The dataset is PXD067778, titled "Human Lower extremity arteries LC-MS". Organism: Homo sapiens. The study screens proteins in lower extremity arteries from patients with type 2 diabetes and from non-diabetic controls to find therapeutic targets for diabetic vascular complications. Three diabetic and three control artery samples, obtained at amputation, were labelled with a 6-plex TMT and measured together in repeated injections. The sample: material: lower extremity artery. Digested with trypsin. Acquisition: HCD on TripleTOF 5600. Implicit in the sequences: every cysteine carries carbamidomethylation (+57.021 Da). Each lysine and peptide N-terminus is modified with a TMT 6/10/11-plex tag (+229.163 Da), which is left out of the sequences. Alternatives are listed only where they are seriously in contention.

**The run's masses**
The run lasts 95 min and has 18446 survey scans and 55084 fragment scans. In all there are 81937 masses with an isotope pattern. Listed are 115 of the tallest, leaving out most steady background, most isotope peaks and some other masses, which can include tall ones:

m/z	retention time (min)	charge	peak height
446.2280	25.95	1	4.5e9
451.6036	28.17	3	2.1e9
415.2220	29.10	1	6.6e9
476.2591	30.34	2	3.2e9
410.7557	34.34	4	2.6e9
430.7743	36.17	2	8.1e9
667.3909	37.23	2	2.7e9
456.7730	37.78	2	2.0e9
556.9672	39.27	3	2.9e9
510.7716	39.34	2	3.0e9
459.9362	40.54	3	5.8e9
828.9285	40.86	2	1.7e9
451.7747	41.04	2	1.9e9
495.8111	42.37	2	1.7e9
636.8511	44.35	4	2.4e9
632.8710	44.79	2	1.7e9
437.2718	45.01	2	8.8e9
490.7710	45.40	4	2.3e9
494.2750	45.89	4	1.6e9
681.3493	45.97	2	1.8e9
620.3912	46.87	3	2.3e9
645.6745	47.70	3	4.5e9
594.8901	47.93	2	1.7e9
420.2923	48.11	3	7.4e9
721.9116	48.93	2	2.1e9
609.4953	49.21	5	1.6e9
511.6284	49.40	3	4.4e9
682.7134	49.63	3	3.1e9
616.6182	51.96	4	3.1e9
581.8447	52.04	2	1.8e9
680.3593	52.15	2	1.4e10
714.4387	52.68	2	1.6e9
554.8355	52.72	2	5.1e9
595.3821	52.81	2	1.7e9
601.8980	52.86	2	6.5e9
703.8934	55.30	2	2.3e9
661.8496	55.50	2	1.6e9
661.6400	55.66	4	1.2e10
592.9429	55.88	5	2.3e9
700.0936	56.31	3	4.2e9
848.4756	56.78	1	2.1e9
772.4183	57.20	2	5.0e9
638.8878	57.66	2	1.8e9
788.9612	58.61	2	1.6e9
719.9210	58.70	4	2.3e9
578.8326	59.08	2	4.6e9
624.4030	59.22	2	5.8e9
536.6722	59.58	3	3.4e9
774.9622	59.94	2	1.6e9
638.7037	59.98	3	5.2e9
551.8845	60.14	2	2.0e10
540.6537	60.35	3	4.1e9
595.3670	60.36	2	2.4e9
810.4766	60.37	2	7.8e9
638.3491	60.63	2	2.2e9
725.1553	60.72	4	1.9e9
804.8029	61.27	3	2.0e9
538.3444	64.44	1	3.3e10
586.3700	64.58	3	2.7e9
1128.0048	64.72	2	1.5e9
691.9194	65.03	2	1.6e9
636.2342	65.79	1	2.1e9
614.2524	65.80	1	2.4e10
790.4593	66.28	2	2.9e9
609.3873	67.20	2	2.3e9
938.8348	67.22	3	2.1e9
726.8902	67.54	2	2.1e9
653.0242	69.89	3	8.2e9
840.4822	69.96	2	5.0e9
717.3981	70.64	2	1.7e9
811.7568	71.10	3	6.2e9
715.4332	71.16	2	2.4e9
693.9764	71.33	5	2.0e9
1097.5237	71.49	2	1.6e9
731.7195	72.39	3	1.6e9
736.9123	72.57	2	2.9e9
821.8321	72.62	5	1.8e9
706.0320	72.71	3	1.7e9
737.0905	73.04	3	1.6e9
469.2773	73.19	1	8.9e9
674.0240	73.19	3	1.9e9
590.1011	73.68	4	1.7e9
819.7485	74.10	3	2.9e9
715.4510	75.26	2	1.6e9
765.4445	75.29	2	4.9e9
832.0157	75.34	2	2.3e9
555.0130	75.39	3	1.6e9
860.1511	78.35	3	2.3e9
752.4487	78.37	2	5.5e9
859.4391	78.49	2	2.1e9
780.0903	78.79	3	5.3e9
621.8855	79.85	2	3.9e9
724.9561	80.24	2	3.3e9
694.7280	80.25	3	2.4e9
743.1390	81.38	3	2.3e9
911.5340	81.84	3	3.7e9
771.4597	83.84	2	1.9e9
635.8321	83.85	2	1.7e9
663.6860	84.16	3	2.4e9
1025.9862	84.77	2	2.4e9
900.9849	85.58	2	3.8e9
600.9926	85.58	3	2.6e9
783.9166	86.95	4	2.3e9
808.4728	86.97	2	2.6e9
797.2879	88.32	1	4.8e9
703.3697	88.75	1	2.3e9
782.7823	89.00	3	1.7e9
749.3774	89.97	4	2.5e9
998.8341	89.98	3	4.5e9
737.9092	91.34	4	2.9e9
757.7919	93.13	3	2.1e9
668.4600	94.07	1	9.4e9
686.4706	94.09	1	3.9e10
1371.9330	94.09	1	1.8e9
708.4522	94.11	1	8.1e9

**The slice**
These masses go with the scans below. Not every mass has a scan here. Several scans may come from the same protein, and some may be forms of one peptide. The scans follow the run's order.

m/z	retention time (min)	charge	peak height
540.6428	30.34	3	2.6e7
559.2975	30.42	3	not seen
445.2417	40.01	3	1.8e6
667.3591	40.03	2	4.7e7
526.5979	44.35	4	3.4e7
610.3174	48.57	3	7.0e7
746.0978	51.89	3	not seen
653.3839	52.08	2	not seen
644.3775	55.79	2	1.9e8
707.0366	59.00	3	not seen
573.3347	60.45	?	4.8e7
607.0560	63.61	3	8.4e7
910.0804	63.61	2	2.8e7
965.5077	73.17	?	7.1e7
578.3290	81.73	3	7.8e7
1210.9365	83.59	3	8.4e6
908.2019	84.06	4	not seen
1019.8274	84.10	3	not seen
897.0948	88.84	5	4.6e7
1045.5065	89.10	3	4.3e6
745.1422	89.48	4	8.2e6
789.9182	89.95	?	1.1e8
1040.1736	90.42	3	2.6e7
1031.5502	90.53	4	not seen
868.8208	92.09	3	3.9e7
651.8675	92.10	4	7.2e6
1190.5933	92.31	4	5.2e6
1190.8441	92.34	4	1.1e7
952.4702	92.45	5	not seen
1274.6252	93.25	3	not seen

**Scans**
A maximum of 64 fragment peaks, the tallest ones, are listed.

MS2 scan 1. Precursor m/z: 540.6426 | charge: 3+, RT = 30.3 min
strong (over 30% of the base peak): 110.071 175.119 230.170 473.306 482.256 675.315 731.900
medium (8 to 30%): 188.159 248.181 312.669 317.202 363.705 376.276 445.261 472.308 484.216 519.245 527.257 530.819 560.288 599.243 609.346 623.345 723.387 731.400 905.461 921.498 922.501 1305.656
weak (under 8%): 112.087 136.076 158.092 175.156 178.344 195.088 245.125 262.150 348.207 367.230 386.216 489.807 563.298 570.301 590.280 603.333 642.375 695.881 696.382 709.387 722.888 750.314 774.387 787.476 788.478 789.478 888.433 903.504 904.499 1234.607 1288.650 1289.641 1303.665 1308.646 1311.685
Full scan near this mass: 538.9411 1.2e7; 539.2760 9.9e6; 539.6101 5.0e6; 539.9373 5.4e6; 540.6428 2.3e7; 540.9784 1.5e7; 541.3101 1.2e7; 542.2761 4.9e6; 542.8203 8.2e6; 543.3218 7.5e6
What it could be: {"SQDDVNKISR": "confident"}
From: Collagen alpha-1(XIV) chain (COL14A1, Q05707)
Annotation:
  230.170 whole tag
  675.315 b4
  175.119 y1
  473.306 y6^2
  560.288 b3
  623.345 b7^2
  530.819 y7^2
  317.202 b1
  445.261 b2
  888.433 b6
  158.092 y1-17
  774.387 b5
  112.087 R-17 immonium
  262.150 y2
  245.125 y2-17

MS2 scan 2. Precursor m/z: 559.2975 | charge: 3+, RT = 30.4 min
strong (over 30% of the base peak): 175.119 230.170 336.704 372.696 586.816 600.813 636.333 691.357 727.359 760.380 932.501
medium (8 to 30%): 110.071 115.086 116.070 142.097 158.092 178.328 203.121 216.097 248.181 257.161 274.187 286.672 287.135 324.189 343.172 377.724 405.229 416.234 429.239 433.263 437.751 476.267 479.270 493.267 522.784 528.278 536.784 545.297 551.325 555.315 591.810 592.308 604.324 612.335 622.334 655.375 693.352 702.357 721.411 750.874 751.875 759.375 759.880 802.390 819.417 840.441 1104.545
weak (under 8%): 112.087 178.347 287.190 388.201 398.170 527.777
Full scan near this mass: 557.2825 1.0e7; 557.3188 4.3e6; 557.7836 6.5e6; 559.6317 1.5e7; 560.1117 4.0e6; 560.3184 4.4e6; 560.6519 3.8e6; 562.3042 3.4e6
What it could be: {"GERGDLQSQAMVR": "confident"}
From: Collagen alpha-1(XIV) chain (COL14A1, Q05707)
Annotation:
  175.119 y1
  372.696 b5^2
  727.359 b5-17
  600.813 b9^2
  691.357 y6
  636.333 b10^2
  230.170 whole tag
  932.501 y8
  802.390 y7-17
  819.417 y7
  476.267 y4
  158.092 y1-17
  493.267 b7^2
  257.161 y2-17
  287.135 int SQA
  604.324 y5
  536.784 b8^2
  840.441 b6-17
  274.187 y2
  592.308 b9-17^2
  1104.545 y10
  286.672 b3^2
  612.335 b4-17
  416.234 b2
  216.097 int QS
  555.315 b3-17
  203.121 y3^2
  343.172 int ERG
  591.810 b9-18^2
  405.229 y3
  429.239 b6^2
  528.278 b8-17^2
  388.201 y3-17
  527.777 b8-18^2
  112.087 R-17 immonium
  287.190 b1

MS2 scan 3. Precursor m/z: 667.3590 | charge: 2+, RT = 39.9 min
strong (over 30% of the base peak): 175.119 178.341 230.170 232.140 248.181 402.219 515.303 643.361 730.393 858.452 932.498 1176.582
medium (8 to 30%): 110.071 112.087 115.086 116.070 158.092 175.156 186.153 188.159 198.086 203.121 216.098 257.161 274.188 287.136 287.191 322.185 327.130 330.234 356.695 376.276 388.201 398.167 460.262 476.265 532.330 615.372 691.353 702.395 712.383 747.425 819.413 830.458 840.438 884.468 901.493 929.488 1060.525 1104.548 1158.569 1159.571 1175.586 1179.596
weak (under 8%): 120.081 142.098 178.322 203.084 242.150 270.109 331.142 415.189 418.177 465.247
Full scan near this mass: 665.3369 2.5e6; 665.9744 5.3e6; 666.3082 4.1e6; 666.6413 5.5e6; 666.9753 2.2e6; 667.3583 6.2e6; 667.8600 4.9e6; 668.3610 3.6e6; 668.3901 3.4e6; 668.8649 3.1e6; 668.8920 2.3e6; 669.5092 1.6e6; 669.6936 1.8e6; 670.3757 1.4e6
Compared with scan 2, the neutral mass is about 342.17 Da lighter. The peaks in common include that scan's b1, y1, y2, y4, y6, y7 and y8.
What it could be: {"GDLQSQAMVR": "confident"}
From: Collagen alpha-1(XIV) chain (COL14A1, Q05707)
Annotation:
  175.119 y1
  230.170 whole tag
  402.219 b2
  932.498 y8
  643.361 b4
  515.303 b3
  858.452 b6
  730.393 b5
  929.488 b7
  158.092 y1-17
  287.136 int SQA
  257.161 y2-17
  830.458 a6
  712.383 b5-18
  216.098 int QS
  691.353 y6
  819.413 y7
  901.493 a7
  287.191 b1
  198.086 int QS-18
  702.395 a5
  112.087 R-17 immonium
  1060.525 b8
  388.201 y3-17
  274.188 y2
  476.265 y4
  840.438 b6-18
  242.150 int LQ
  418.177 int SQAM
  203.084 int AM
  331.142 int QAM

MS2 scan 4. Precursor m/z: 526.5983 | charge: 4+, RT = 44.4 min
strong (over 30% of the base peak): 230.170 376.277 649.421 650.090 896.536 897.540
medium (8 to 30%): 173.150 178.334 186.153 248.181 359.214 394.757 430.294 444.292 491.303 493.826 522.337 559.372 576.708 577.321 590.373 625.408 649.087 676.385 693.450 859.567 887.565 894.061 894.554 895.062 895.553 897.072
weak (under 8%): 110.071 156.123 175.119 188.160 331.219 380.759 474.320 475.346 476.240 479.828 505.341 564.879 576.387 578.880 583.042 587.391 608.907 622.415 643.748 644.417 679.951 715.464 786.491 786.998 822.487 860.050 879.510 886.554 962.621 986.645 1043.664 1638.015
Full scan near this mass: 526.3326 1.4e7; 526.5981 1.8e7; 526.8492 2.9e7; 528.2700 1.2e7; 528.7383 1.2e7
What it could be: {"SKGGVVGIKVDK": "confident"}
From: Fructose-bisphosphate aldolase A (ALDOA, P04075)
Annotation:
  230.170 whole tag
  376.277 y1
  522.337 b7^2
  590.373 y3
  444.292 b5^2
  491.303 y2
  493.826 b6^2
  576.708 b11^3
  394.757 b4^2
  559.372 y6^2
  608.907 y7^2
  505.341 b9^3
  1043.664 b7
  986.645 b6
  578.880 b8^2
  715.464 y10^2
  474.320 y4^2

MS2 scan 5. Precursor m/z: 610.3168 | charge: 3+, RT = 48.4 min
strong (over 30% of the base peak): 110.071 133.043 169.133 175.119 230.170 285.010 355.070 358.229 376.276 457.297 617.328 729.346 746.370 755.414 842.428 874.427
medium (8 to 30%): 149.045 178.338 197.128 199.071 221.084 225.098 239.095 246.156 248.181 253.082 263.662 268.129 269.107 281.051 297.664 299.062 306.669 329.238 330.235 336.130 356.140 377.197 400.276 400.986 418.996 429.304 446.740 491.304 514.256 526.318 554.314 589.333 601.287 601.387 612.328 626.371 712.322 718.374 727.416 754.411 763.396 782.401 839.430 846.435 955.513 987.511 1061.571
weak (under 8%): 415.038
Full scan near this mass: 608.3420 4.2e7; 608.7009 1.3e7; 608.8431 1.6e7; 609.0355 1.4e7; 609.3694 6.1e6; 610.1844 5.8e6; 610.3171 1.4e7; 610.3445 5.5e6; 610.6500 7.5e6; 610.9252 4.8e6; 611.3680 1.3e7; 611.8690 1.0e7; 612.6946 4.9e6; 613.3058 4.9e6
What it could be: {"QVCEQLIQSHMAR": "confident"}
From: Collagen alpha-1(XIV) chain (COL14A1, Q05707)
Annotation:
  230.170 whole tag
  457.297 b2
  358.229 b1
  874.427 b5
  746.370 b4
  729.346 y6
  617.328 b3
  110.071 H immonium
  175.119 y1
  133.043 C(cam) immonium
  842.428 y7
  601.287 y5
  718.374 a4
  712.322 y6-17
  846.435 a5
  225.098 int SH
  377.197 y3
  514.256 y4
  955.513 y8
  589.333 a3
  987.511 b6
  429.304 a2
  330.235 a1
  356.140 int SHM
  246.156 y2
  269.107 int HM

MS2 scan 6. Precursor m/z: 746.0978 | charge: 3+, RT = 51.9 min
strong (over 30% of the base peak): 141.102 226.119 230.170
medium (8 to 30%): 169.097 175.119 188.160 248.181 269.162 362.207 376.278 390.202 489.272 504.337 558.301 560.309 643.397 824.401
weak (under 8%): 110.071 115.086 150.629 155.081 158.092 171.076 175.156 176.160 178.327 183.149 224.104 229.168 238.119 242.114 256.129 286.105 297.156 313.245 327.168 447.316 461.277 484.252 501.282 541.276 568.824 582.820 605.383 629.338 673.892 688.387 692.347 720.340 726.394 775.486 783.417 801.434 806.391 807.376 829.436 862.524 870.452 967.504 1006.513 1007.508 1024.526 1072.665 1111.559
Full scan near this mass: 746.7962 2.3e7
What it could be: {"CVACSKPISGLTGAK": "confident"}
From: Four and a half LIM domains protein 5 (FHL5, Q5TD97)
Annotation:
  230.170 whole tag
  390.202 b1
  376.278 y1
  362.207 a1
  489.272 b2
  560.309 b3
  504.337 y3
  605.383 y4
  862.524 y7
  720.340 b4
  1072.665 y9
  461.277 a2
  582.820 b6^2
  692.347 a4
  447.316 y2
  775.486 y6
  807.376 b5

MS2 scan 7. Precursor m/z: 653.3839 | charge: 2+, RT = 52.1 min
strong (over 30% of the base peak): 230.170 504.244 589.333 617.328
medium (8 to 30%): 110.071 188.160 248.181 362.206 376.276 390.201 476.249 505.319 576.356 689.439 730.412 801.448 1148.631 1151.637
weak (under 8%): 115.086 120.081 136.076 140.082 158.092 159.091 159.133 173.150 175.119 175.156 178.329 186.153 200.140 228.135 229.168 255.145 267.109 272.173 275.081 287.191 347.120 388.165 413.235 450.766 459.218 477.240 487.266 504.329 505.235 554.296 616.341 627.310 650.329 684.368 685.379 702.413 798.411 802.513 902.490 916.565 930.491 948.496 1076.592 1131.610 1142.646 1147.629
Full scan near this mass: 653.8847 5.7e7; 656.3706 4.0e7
What it could be: {"CNLLAEK": "confident"}
From: Alpha-2-HS-glycoprotein (AHSG, P02765)
Annotation:
  230.170 whole tag
  504.244 b2
  617.328 b3
  589.333 a3
  376.276 y1
  730.412 b4
  576.356 y3
  390.201 b1
  362.206 a1
  801.448 b5
  505.319 y2
  689.439 y4
  476.249 a2
  930.491 b6
  702.413 a4
  916.565 y6
  228.135 int NL
  200.140 int NL-28
  902.490 a6

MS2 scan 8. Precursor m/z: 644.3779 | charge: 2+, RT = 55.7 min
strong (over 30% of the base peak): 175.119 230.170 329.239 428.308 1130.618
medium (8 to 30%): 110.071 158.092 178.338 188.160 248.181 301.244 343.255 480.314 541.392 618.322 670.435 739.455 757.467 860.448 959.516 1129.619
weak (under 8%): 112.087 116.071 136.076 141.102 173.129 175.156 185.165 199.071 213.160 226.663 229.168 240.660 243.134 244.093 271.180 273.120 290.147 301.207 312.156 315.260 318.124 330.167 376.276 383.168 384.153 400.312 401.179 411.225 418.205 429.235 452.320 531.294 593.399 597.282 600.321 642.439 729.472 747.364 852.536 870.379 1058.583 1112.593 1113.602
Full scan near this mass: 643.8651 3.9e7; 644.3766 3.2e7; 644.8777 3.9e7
What it could be: {"VVIESLQDR": "confident"}
From: Collagen alpha-1(XIV) chain (COL14A1, Q05707)
Annotation:
  230.170 whole tag
  175.119 y1
  329.239 b1
  428.308 b2
  301.244 a1
  670.435 b4
  757.467 b5
  541.392 b3
  618.322 y5
  959.516 y8
  158.092 y1-17
  860.448 y7
  739.455 b5-18
  185.165 int VI-28
  401.179 y3-17
  747.364 y6
  213.160 int VI
  273.120 y2-17
  312.156 int IES-18
  531.294 y4
  330.167 int IES
  400.312 a2
  290.147 y2
  243.134 int IE
  244.093 int QD
  112.087 R-17 immonium
  418.205 y3
  729.472 a5
  852.536 b6-18
  642.439 a4
  429.235 int VIES

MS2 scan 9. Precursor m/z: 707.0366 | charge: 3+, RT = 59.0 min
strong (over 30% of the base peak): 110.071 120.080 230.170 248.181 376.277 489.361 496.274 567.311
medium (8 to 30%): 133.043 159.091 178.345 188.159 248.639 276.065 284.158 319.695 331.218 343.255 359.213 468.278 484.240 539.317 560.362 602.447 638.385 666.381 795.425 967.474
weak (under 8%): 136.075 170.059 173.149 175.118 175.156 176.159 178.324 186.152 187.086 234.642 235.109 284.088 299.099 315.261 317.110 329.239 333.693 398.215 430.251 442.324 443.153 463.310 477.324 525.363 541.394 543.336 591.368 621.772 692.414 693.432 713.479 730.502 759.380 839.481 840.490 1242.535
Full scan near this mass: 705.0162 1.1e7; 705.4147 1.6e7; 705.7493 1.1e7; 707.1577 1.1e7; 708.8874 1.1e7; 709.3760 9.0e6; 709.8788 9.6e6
What it could be: {"EHAVEGDCDFQLLK": "confident"}
From: Alpha-2-HS-glycoprotein (AHSG, P02765)
Annotation:
  230.170 whole tag
  376.277 y1
  567.311 b3
  496.274 b2
  489.361 y2
  110.071 H immonium
  120.080 F immonium
  359.213 b1
  666.381 b4
  602.447 y3
  248.639 b2^2
  284.158 b3^2
  967.474 b7
  468.278 a2
  795.425 b5
  539.317 a3
  276.065 int DC
  133.043 C(cam) immonium
  331.218 a1
  484.240 b7^2
  638.385 a4
  713.479 y4-17
  1242.535 b9
  333.693 b4^2
  730.502 y4
  398.215 b5^2
  621.772 b9^2

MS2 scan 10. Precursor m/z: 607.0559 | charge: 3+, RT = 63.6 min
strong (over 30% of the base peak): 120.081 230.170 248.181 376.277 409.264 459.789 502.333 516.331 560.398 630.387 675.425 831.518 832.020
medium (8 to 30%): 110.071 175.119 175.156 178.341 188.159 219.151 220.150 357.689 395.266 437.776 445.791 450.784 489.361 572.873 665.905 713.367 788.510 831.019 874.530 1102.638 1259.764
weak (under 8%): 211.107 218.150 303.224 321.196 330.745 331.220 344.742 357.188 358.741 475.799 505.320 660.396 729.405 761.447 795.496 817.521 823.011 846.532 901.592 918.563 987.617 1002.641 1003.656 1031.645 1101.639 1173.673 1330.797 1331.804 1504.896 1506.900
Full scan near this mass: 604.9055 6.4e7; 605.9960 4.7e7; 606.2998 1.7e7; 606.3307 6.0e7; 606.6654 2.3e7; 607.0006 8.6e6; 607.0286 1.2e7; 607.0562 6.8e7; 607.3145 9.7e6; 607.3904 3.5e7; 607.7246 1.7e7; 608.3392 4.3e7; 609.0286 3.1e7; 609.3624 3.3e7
What it could be: {"TKETLLDAIK": "confident"}
From: Collagen alpha-1(XIV) chain (COL14A1, Q05707)
Annotation:
  230.170 whole tag
  630.387 b7^2
  376.277 y1
  560.398 y3
  459.789 b4^2
  675.425 y4
  516.331 b5^2
  409.264 b3^2
  489.361 y2
  665.905 b8^2
  788.510 y5
  1259.764 b7
  572.873 b6^2
  450.784 b4-18^2
  918.563 b4
  344.742 b2^2
  1003.656 a5
  331.220 b1
  1031.645 b5
  1002.641 y7
  303.224 a1
  1331.804 b8 iso1
  817.521 b3
  1330.797 b8
  901.592 y6

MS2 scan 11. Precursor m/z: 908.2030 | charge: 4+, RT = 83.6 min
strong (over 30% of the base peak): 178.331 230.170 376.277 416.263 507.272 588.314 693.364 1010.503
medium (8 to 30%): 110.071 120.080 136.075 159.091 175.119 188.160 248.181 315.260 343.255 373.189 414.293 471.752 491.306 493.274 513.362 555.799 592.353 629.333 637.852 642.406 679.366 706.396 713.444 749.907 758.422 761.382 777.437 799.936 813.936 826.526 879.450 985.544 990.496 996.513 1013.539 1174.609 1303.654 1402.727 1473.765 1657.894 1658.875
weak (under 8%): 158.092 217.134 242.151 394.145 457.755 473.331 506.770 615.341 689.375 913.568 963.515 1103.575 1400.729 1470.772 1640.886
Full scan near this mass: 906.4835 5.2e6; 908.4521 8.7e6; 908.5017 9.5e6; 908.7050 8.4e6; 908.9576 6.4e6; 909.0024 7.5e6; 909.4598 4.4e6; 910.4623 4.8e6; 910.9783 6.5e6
What it could be: {"SRGPGGNSAPFQLQMFDIVCSTSWANTDK": "confident"}
From: Collagen alpha-1(XIV) chain (COL14A1, Q05707)
Annotation:
  230.170 whole tag
  693.364 b12^2
  376.277 y1
  1010.503 b17^2
  507.272 b9^2
  159.091 W immonium
  813.936 b14^2
  629.333 b11^2
  749.907 b13^2
  120.080 F immonium
  777.437 y5
  706.396 y4
  1013.539 b9
  373.189 int PFQ
  592.353 y3
  985.544 a9
  491.306 y2
  471.752 b8^2
  555.799 b10^2
  879.450 b15^2
  996.513 b9-17
  963.515 y6
  689.375 y4-17
  394.145 int MFD

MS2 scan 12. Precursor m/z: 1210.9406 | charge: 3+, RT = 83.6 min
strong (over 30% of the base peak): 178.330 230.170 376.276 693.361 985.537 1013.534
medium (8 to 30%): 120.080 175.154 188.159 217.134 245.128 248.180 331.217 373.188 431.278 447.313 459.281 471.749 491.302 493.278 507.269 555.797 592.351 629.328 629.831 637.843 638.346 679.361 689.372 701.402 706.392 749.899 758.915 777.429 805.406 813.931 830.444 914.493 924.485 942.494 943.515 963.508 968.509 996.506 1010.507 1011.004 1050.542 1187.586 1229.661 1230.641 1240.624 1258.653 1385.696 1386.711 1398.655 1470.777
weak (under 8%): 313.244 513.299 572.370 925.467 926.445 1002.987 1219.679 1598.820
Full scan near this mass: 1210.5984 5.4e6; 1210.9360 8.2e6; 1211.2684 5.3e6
What it could be: {"SRGPGGNSAPFQLQMFDIVCSTSWANTDK via the M+1 peak": "confident"}
From: Collagen alpha-1(XIV) chain (COL14A1, Q05707)
Annotation:
  230.170 whole tag
  376.276 y1
  693.361 b12^2
  985.537 a9
  1013.534 b9
  1011.004 b17^2 iso1
  373.188 int PFQ
  777.429 y5
  507.269 b9^2
  813.931 b14^2
  996.506 b9-17
  555.797 b10^2
  706.392 y4
  491.302 y2
  1386.711 b12 iso1
  217.134 int PF-28
  1010.507 b17^2
  942.494 b8
  749.899 b13^2
  245.128 int PF
  963.508 y6
  592.351 y3
  120.080 F immonium
  629.831 b11^2 iso1
  1240.624 b11-17
  914.493 a8
  1050.542 y7
  629.328 b11^2
  1385.696 b12
  689.372 y4-17
  471.749 b8^2
  924.485 b8-18
  1398.655 y10
  1187.586 b20-18^2
  805.406 b14-17^2
  925.467 b8-17
  513.299 b3-17

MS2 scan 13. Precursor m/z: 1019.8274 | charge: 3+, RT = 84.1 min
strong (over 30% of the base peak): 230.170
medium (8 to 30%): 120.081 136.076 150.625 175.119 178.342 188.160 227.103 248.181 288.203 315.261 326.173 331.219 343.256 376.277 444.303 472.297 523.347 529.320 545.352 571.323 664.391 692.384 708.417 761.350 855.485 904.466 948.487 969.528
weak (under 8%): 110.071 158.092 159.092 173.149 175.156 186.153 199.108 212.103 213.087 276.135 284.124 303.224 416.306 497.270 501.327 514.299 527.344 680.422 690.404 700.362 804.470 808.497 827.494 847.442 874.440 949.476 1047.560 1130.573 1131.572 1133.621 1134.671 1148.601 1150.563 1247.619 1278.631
What it could be: {"TLTYFNYDQSGDFQTVTFEGPEIR": "confident"}
From: Collagen alpha-1(XIV) chain (COL14A1, Q05707)
Annotation:
  230.170 whole tag
  120.081 F immonium
  545.352 b3
  708.417 b4
  136.076 Y immonium
  571.323 y5
  175.119 y1
  444.303 b2
  969.528 b6
  331.219 b1
  948.487 y8
  227.103 int PE
  855.485 b5
  288.203 y2
  680.422 a4
  1247.619 b8
  527.344 b3-18
  1148.601 y10
  284.124 int EGP
  690.404 b4-18
  847.442 y7
  700.362 y6
  827.494 a5
  199.108 int PE-28
  158.092 y1-17
  303.224 a1
  416.306 a2
  514.299 y4
  1131.572 y10-17
  276.135 int FQ
  1047.560 y9
  497.270 y4-17

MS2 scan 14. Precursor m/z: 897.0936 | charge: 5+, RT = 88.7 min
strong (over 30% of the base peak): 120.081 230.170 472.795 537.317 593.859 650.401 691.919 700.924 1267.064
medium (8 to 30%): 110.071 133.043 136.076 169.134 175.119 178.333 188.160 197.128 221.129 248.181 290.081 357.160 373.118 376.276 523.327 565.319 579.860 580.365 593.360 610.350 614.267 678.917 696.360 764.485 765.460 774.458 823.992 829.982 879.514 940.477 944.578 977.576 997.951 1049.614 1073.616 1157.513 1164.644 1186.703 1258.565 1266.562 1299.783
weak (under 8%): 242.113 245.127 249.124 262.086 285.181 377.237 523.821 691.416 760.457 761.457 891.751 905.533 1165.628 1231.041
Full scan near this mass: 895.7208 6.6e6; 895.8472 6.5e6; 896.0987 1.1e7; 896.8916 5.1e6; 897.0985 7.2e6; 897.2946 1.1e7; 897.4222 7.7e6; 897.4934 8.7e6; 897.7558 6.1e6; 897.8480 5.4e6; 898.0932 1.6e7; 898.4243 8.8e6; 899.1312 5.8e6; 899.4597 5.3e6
What it could be: {"KIEDELITFVCETASATCPVVHKDGIDLAGFK via the M+1 peak": "confident"}
From: Collagen alpha-1(XIV) chain (COL14A1, Q05707)
Annotation:
  691.919 b8-18^2
  593.859 b6^2
  230.170 whole tag
  537.317 b5^2
  650.401 b7^2
  700.924 b8^2
  120.081 F immonium
  472.795 b4^2
  580.365 y3
  765.460 b9-18^2
  376.276 y1
  1049.614 y8
  764.485 y5
  133.043 C(cam) immonium
  879.514 y6
  774.458 b9^2
  977.576 y14^2
  1186.703 b6
  1164.644 y9
  1073.616 b5
  290.081 int CE
  944.578 b4
  829.982 y11^2
  110.071 H immonium
  823.992 b10^2
  197.128 int PV
  1299.783 b7
  610.350 int HKD
  169.134 int PV-28
  221.129 int TF-28
  357.160 int CPV
  262.086 int TC
  761.457 y10^2
  249.124 int TF

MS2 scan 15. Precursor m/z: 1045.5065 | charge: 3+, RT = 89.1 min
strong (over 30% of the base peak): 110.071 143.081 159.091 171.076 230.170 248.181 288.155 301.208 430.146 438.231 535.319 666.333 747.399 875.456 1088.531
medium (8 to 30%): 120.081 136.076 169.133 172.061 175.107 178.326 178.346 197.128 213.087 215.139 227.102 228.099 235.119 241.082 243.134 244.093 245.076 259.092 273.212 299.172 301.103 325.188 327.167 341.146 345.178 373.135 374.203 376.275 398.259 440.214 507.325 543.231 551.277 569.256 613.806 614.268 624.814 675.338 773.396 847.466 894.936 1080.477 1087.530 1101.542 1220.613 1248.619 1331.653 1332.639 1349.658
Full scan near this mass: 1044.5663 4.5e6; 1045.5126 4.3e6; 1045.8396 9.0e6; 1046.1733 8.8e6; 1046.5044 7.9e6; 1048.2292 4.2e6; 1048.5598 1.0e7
What it could be: {"APHPDQPEFTPVQDELEAMELWGP[Oxidation]GV": "confident"}
From: Collagen alpha-1(XIV) chain (COL14A1, Q05707)
Annotation:
  535.319 b3
  230.170 whole tag
  288.155 y3
  171.076 int GP[Oxidation]
  747.399 b5
  875.456 b6
  143.081 int GP[Oxidation]-28
  666.333 b10-18^2
  301.208 b1
  110.071 H immonium
  159.091 W immonium
  438.231 b6^2
  675.338 b10^2
  440.214 int PVQD
  551.277 b8^2
  345.178 y4
  507.325 a3
  169.133 int PV-28
  325.188 int PVQ
  341.146 int PDQ
  197.128 int PV
  1101.542 b8
  1331.653 b10-18
  374.203 b5^2
  569.256 int PVQDE
  227.102 int PE
  1248.619 b9
  624.814 b9^2
  244.093 int DQ
  228.099 int GP[Oxidation]G
  327.167 y4-18
  235.119 int PH
  847.466 a6
  1349.658 b10
  120.081 F immonium
  373.135 int QDE
  1332.639 b10-17
  273.212 a1
  398.259 b2
  175.107 y2
  243.134 int EL
  245.076 int DE
  894.936 b14^2
  215.139 int EL-28
  213.087 int PD

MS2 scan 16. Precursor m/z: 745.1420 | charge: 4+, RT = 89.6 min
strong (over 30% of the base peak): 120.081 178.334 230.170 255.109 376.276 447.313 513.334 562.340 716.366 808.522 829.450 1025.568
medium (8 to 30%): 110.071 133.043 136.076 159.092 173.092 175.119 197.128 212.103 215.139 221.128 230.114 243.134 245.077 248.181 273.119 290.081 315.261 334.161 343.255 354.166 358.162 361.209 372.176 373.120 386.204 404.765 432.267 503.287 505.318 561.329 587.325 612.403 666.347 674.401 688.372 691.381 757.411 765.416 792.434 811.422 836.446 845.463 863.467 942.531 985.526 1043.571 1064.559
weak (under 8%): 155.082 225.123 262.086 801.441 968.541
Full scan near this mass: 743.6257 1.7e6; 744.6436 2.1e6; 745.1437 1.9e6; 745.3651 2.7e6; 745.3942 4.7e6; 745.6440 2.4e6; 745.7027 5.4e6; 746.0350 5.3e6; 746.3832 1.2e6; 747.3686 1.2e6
What it could be: {"IEDELITFVCETASATCPVVHK": "confident"}
From: Collagen alpha-1(XIV) chain (COL14A1, Q05707)
Annotation:
  230.170 whole tag
  376.276 y1
  120.081 F immonium
  829.450 b5
  716.366 b4
  513.334 y2
  808.522 y5
  1025.568 b7-18
  612.403 y3
  942.531 b6
  587.325 b3
  197.128 int PV
  212.103 int ASA-18
  691.381 y11-18^2
  343.255 b1
  1043.571 b7
  404.765 y5^2
  245.077 int ED
  133.043 C(cam) immonium
  110.071 H immonium
  243.134 int EL
  230.114 int ASA
  173.092 int TA
  688.372 a4
  315.261 a1
  290.081 int CE
  215.139 int IT
  358.162 int DEL
  225.123 int EL-18
  262.086 int TC
  155.082 int TA-18

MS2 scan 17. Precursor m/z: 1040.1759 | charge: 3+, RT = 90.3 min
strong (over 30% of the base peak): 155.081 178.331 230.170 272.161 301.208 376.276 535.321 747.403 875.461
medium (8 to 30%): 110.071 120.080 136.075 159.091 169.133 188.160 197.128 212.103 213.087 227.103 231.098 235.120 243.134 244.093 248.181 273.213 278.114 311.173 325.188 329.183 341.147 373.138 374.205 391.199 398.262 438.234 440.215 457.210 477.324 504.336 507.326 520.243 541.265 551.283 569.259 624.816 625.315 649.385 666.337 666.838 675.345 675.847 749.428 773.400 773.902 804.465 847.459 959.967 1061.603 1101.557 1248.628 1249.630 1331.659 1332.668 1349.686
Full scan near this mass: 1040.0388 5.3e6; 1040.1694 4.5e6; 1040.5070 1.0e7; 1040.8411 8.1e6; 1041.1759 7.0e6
Against scan 15, the neutral mass is about 15.99 Da lighter. Recurring here: scan 15's b6, b6^2, b8, b8^2, b9, b9^2, b10 and b10^2. Shifted by that mass: that scan's y3 to 272.161, y4 to 329.183.
What it could be: {"APHPDQPEFTPVQDELEAMELWGPGV": "fairly confident"}
From: Collagen alpha-1(XIV) chain (COL14A1, Q05707)
Annotation:
  230.170 whole tag
  535.321 b3
  272.161 y3
  747.403 b5
  155.081 int GP
  875.461 b6
  301.208 b1
  666.838 b10-18^2 iso1
  666.337 b10-18^2
  120.080 F immonium
  159.091 W immonium
  329.183 y4
  440.215 int PVQD
  438.234 b6^2
  551.283 b8^2
  507.326 a3
  325.188 int PVQ
  110.071 H immonium
  197.128 int PV
  243.134 int EL
  169.133 int PV-28
  569.259 int PVQDE
  341.147 int PDQ
  625.315 b9^2 iso1
  212.103 int GPG
  1332.668 b10-18 iso1
  227.103 int PE
  311.173 y4-18
  675.847 b10^2 iso1
  675.345 b10^2
  273.213 a1
  213.087 int PD
  374.205 b5^2
  398.262 b2
  244.093 int DQ
  373.138 int QDE
  1349.686 b10
  1331.659 b10-18
  1101.557 b8
  624.816 b9^2
  1249.630 b9 iso1
  773.902 b12^2 iso1
  1248.628 b9
  235.120 int PH
  773.400 b12^2

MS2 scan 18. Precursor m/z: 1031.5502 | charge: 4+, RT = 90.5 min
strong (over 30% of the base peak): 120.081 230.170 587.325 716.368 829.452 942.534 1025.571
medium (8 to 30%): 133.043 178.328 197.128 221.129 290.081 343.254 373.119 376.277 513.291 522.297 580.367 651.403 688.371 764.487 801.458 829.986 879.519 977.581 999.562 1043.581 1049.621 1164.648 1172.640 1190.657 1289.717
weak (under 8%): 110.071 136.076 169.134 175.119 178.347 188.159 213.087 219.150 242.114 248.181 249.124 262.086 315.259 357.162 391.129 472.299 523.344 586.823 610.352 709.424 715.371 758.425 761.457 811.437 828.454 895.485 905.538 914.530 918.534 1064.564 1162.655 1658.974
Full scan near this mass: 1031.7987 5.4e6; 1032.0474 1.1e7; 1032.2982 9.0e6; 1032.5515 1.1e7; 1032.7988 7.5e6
Against scan 16, this peptide measures about 1145.63 Da heavier. Recurring here: scan 16's b1, b3, b4, b5, b6, b7 and y1. Shifted by that mass, divided by the ion's charge: that scan's y2 to 1658.974 (y11 here), y5^2 to 977.581 (y14^2 here).
What it could be: {"IEDELITFVCETASATCPVVHKDGIDLAGFK": "confident"}
From: Collagen alpha-1(XIV) chain (COL14A1, Q05707)
Annotation:
  829.452 b5
  716.368 b4
  230.170 whole tag
  1025.571 b7-18
  942.534 b6
  120.081 F immonium
  587.325 b3
  376.277 y1
  1043.581 b7
  1049.621 y8
  764.487 y5
  580.367 y3
  1190.657 b8
  373.119 int CET-18
  801.458 a5
  1172.640 b8-18
  133.043 C(cam) immonium
  197.128 int PV
  1289.717 b9
  829.986 y11^2
  651.403 y4
  290.081 int CE
  879.519 y6
  1164.648 y9
  977.581 y14^2
  221.129 int TF-28
  343.254 b1
  688.371 a4
  391.129 int CET
  262.086 int TC
  357.162 int CPV
  249.124 int TF
  472.299 b2
  110.071 H immonium
  761.457 y10^2
  610.352 int HKD
  169.134 int PV-28
  905.538 int PVVHKD
  523.344 y2
  1162.655 a8
  315.259 a1
  709.424 int VHKD
  1658.974 y11
  811.437 b5-18

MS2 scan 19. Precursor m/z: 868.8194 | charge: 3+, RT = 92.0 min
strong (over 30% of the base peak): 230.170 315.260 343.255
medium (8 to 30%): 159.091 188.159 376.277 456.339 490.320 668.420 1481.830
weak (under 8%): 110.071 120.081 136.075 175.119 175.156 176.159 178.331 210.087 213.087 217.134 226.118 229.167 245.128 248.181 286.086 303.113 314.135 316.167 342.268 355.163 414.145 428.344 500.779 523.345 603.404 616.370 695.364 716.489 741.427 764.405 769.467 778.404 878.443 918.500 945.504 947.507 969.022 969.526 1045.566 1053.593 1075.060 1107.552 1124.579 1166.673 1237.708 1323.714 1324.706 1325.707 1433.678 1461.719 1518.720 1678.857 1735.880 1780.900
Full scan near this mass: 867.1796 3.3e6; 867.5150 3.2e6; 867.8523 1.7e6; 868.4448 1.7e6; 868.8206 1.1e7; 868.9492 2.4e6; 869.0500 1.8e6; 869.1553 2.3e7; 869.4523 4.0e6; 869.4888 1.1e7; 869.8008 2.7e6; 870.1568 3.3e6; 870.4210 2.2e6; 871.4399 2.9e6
What it could be: {"ILPDTPQEPFALWEILNK, carrying a sodium ion in place of a proton (+21.982 Da) at an undetermined site": "fairly confident"}
From: Collagen alpha-1(XIV) chain (COL14A1, Q05707)
Annotation:
  230.170 whole tag
  343.255 b1
  315.260 a1
  456.339 b2
  668.420 b4
  376.277 y1
  490.320 y2
  159.091 W immonium
  1481.830 y10
  603.404 y3
  741.427 y10^2
  769.467 b5
  213.087 int PD
  120.081 F immonium
  428.344 a2
  969.526 y14^2 iso1
  226.118 int PQ
  355.163 int PQE
  918.500 y13^2
  716.489 y4
  314.135 int PDT
  316.167 int PFA
  1166.673 y7
  969.022 y14^2
  1053.593 y6
  217.134 int PF-28
  1075.060 y16^2
  1237.708 y8
  245.128 int PF

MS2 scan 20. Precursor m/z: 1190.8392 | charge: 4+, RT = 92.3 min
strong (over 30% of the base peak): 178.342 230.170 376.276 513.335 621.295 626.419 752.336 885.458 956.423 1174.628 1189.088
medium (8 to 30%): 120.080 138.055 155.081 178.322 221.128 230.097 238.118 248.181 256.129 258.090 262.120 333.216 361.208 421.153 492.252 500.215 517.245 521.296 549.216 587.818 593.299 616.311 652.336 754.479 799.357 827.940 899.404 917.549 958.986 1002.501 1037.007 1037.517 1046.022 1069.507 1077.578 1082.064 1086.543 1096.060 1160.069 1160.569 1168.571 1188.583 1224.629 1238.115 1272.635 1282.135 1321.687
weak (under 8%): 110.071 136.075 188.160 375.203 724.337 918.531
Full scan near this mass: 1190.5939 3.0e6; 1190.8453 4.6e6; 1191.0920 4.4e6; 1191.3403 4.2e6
What it could be: {"MMEMFGLVEKDFSSVEGVSMEPGTFN[Deamidated]VFPCYQLHK via the M+1 peak": "tentative", "MMEMFGLVEKDFSSVEGVSMEPGTFNVFPCYQLHK via the M+2 peak": "tentative"}
From: Collagen alpha-1(XIV) chain (COL14A1, Q05707)
Annotation (top candidate):
  230.170 whole tag
  513.335 y2
  376.276 y1
  1174.628 y7
  621.295 b3
  1189.088 b17^2 iso1
  885.458 b11^2
  956.423 b6
  752.336 b4
  626.419 y3
  120.080 F immonium
  1069.507 b7
  1188.583 b17^2
  1160.569 b16^2 iso1
  258.090 int PC
  1037.517 b14-17^2
  549.216 int PCYQ
  1168.571 b8
  899.404 b5
  1046.022 b14^2
  238.118 int PGT-18
  492.252 b2
  361.208 b1
  1321.687 y8
  256.129 int PGT
  1002.501 b13^2
  827.940 b10^2
  1037.007 b14-18^2
  1086.543 b15-18^2
  155.081 int PG
  333.216 a1
  754.479 y4
  1238.115 b18^2
  917.549 y5
  1077.578 y6
  421.153 int PCY
  587.818 y7^2
  593.299 a3
  799.357 int PCYQLH
  1160.069 b16^2
  958.986 b12^2
  1272.635 b19-18^2
  230.097 int PC-28
  724.337 a4
  110.071 H immonium
  136.075 Y immonium

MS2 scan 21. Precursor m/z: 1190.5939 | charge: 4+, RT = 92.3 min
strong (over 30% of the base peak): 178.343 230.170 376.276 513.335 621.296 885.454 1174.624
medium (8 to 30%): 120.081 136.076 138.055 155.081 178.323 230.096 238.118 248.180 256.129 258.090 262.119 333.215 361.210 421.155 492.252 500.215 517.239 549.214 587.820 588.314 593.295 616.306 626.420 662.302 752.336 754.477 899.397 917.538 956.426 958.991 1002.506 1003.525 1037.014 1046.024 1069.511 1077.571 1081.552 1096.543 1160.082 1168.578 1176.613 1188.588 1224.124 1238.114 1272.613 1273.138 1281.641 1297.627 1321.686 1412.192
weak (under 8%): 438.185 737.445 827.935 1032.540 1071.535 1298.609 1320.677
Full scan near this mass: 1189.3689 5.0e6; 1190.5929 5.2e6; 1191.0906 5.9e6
What it could be: {"MMEMFGLVEKDFSSVEGVSMEPGTFNVFPCYQLHK via the M+1 peak": "fairly confident"}
From: Collagen alpha-1(XIV) chain (COL14A1, Q05707)
Annotation:
  230.170 whole tag
  513.335 y2
  376.276 y1
  1174.624 y7
  885.454 b11^2
  621.296 b3
  626.420 y3
  361.210 b1
  120.081 F immonium
  956.426 b6
  1069.511 b7
  752.336 b4
  256.129 int PGT
  258.090 int PC
  1188.588 b17^2
  549.214 int PCYQ
  1037.014 b14-18^2
  1160.082 b16^2
  238.118 int PGT-18
  899.397 b5
  492.252 b2
  262.119 int FN
  1321.686 y8
  958.991 b12^2
  1077.571 y6
  917.538 y5
  1046.024 b14^2
  517.239 int PGTFN
  1168.578 b8
  155.081 int PG
  333.215 a1
  230.096 int PC-28
  593.295 a3
  754.477 y4
  136.076 Y immonium
  616.306 int PGTFNV
  1273.138 b19-17^2
  421.155 int PCY
  662.302 int PCYQL
  587.820 y7^2
  1002.506 b13^2
  1238.114 b18^2
  1281.641 b19^2
  1297.627 b9
  827.935 b10^2
  737.445 y4-17

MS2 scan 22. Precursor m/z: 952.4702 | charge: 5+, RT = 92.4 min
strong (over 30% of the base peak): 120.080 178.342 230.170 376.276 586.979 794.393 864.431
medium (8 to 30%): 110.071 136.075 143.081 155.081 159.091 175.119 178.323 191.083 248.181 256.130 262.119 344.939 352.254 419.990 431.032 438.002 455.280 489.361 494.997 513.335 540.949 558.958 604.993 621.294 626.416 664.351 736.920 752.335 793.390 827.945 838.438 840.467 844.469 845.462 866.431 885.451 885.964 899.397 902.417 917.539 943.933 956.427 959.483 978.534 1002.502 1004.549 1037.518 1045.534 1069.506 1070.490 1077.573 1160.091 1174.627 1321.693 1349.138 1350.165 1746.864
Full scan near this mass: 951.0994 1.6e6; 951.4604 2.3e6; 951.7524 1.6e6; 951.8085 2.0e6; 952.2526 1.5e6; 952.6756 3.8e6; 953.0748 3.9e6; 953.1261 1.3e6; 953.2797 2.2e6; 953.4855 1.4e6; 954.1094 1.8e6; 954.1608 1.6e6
What it could be: {"MMEMFGLVEKDFSSVEGVSMEPGTFNVFPCYQLHK": "fairly confident"}
From: Collagen alpha-1(XIV) chain (COL14A1, Q05707)
Annotation:
  230.170 whole tag
  376.276 y1
  120.080 F immonium
  1174.627 y7
  513.335 y2
  956.427 b6
  136.075 Y immonium
  885.451 b11^2
  110.071 H immonium
  621.294 b3
  752.335 b4
  1321.693 y8
  1160.091 b16^2
  1037.518 b14-17^2
  256.130 int PGT
  1069.506 b7
  626.416 y3
  917.539 y5
  1077.573 y6
  899.397 b5
  1002.502 b13^2
  827.945 b10^2

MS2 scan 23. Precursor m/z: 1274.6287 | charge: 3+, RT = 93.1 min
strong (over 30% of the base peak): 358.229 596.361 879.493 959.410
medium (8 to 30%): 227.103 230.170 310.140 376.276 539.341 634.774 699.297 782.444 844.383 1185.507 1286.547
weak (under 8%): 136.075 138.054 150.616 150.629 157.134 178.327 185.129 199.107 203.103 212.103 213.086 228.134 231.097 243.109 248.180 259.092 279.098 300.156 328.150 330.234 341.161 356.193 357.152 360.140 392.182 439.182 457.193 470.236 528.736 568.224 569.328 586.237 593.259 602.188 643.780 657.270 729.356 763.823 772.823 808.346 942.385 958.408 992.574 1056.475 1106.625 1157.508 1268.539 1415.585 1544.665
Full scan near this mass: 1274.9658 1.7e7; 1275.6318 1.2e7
What it could be: {"QPNCDDPETEEAALVAIDYINQNLPWGYK": "confident"}
From: Alpha-2-HS-glycoprotein (AHSG, P02765)
Annotation:
  959.410 b6
  879.493 y5
  358.229 b1
  596.361 y3
  1185.507 b8
  376.276 y1
  230.170 whole tag
  844.383 b5
  310.140 int PET-18
  539.341 y2
  227.103 int PE
  1286.547 b9
  782.444 y4
  231.097 int ET
  602.188 int PNCDD
  586.237 int PETEE
  243.109 int NQ
  360.140 int ETE
  569.328 b3
  330.234 a1
  1268.539 b9-18
  992.574 y6
  136.075 Y immonium
  1106.625 y7
  328.150 int PET
  942.385 b6-17
  1415.585 b10
  300.156 int AID
  213.086 int DP
  729.356 b4
  392.182 int IDY
  470.236 int INQN
  259.092 int EE
  357.152 int NQN
  341.161 int PWG
  203.103 int ET-28
  457.193 int PETE
  1157.508 a8
  356.193 int INQ
  657.270 int PETEEA
  185.129 int AL
  279.098 int DY
  228.134 int IN
  212.103 int PN
  199.107 int PE-28
  157.134 int AL-28
  1056.475 b7

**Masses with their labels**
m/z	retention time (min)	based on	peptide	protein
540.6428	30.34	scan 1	SQDDVNKISR	COL14A1
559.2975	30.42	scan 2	GERGDLQSQAMVR	COL14A1
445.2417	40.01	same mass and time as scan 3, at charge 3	GDLQSQAMVR	COL14A1
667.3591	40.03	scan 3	GDLQSQAMVR	COL14A1
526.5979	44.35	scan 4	SKGGVVGIKVDK	ALDOA
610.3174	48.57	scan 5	QVCEQLIQSHMAR	COL14A1
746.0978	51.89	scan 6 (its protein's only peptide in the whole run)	CVACSKPISGLTGAK	FHL5 (rests on one peptide)
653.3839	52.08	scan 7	CNLLAEK	AHSG
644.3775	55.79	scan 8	VVIESLQDR	COL14A1
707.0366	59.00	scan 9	EHAVEGDCDFQLLK	AHSG
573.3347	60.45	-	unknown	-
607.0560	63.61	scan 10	TKETLLDAIK	COL14A1
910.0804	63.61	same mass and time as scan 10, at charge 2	TKETLLDAIK	COL14A1
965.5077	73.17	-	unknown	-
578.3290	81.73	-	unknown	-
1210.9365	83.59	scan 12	SRGPGGNSAPFQLQMFDIVCSTSWANTDK via the M+1 peak	COL14A1
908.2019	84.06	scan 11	SRGPGGNSAPFQLQMFDIVCSTSWANTDK	COL14A1
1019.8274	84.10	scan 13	TLTYFNYDQSGDFQTVTFEGPEIR	COL14A1
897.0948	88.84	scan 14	KIEDELITFVCETASATCPVVHKDGIDLAGFK via the M+1 peak	COL14A1
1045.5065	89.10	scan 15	APHPDQPEFTPVQDELEAMELWGP[Oxidation]GV	COL14A1
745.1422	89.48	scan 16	IEDELITFVCETASATCPVVHK	COL14A1
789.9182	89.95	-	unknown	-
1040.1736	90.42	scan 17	APHPDQPEFTPVQDELEAMELWGPGV	COL14A1
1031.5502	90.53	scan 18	IEDELITFVCETASATCPVVHKDGIDLAGFK	COL14A1
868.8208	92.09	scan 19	ILPDTPQEPFALWEILNK + a sodium ion in place of a proton (+21.982 Da) (site open)	COL14A1
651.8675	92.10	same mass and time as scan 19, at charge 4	ILPDTPQEPFALWEILNK, carrying a sodium ion in place of a proton (+21.982 Da) at an undetermined site	COL14A1
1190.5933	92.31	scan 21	MMEMFGLVEKDFSSVEGVSMEPGTFNVFPCYQLHK via the M+1 peak	COL14A1
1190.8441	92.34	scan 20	MMEMFGLVEKDFSSVEGVSMEPGTFN[Deamidated]VFPCYQLHK via the M+1 peak (uncertain)	COL14A1
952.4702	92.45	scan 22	MMEMFGLVEKDFSSVEGVSMEPGTFNVFPCYQLHK	COL14A1
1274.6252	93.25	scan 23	QPNCDDPETEEAALVAIDYINQNLPWGYK	AHSG

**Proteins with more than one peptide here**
- Scans 1, 2, 3, 5, 8, 10, 11, 12, 13, 14, 15, 16, 17, 18, 19, 20, 21 and 22: 14 peptides of Collagen alpha-1(XIV) chain (COL14A1, Q05707). These scans cover residues 950-958, 1092-1101, 1146-1155, 1200-1266, 1294-1311, 1327-1350, 1403-1431, 1605-1617, 1622-1634 and 1771-1796 of its 1796 residues.
- Scans 7, 9 and 23: 3 peptides of Alpha-2-HS-glycoprotein (AHSG, P02765). These scans cover residues 29-57, 107-120 and 219-225 of its 367 residues.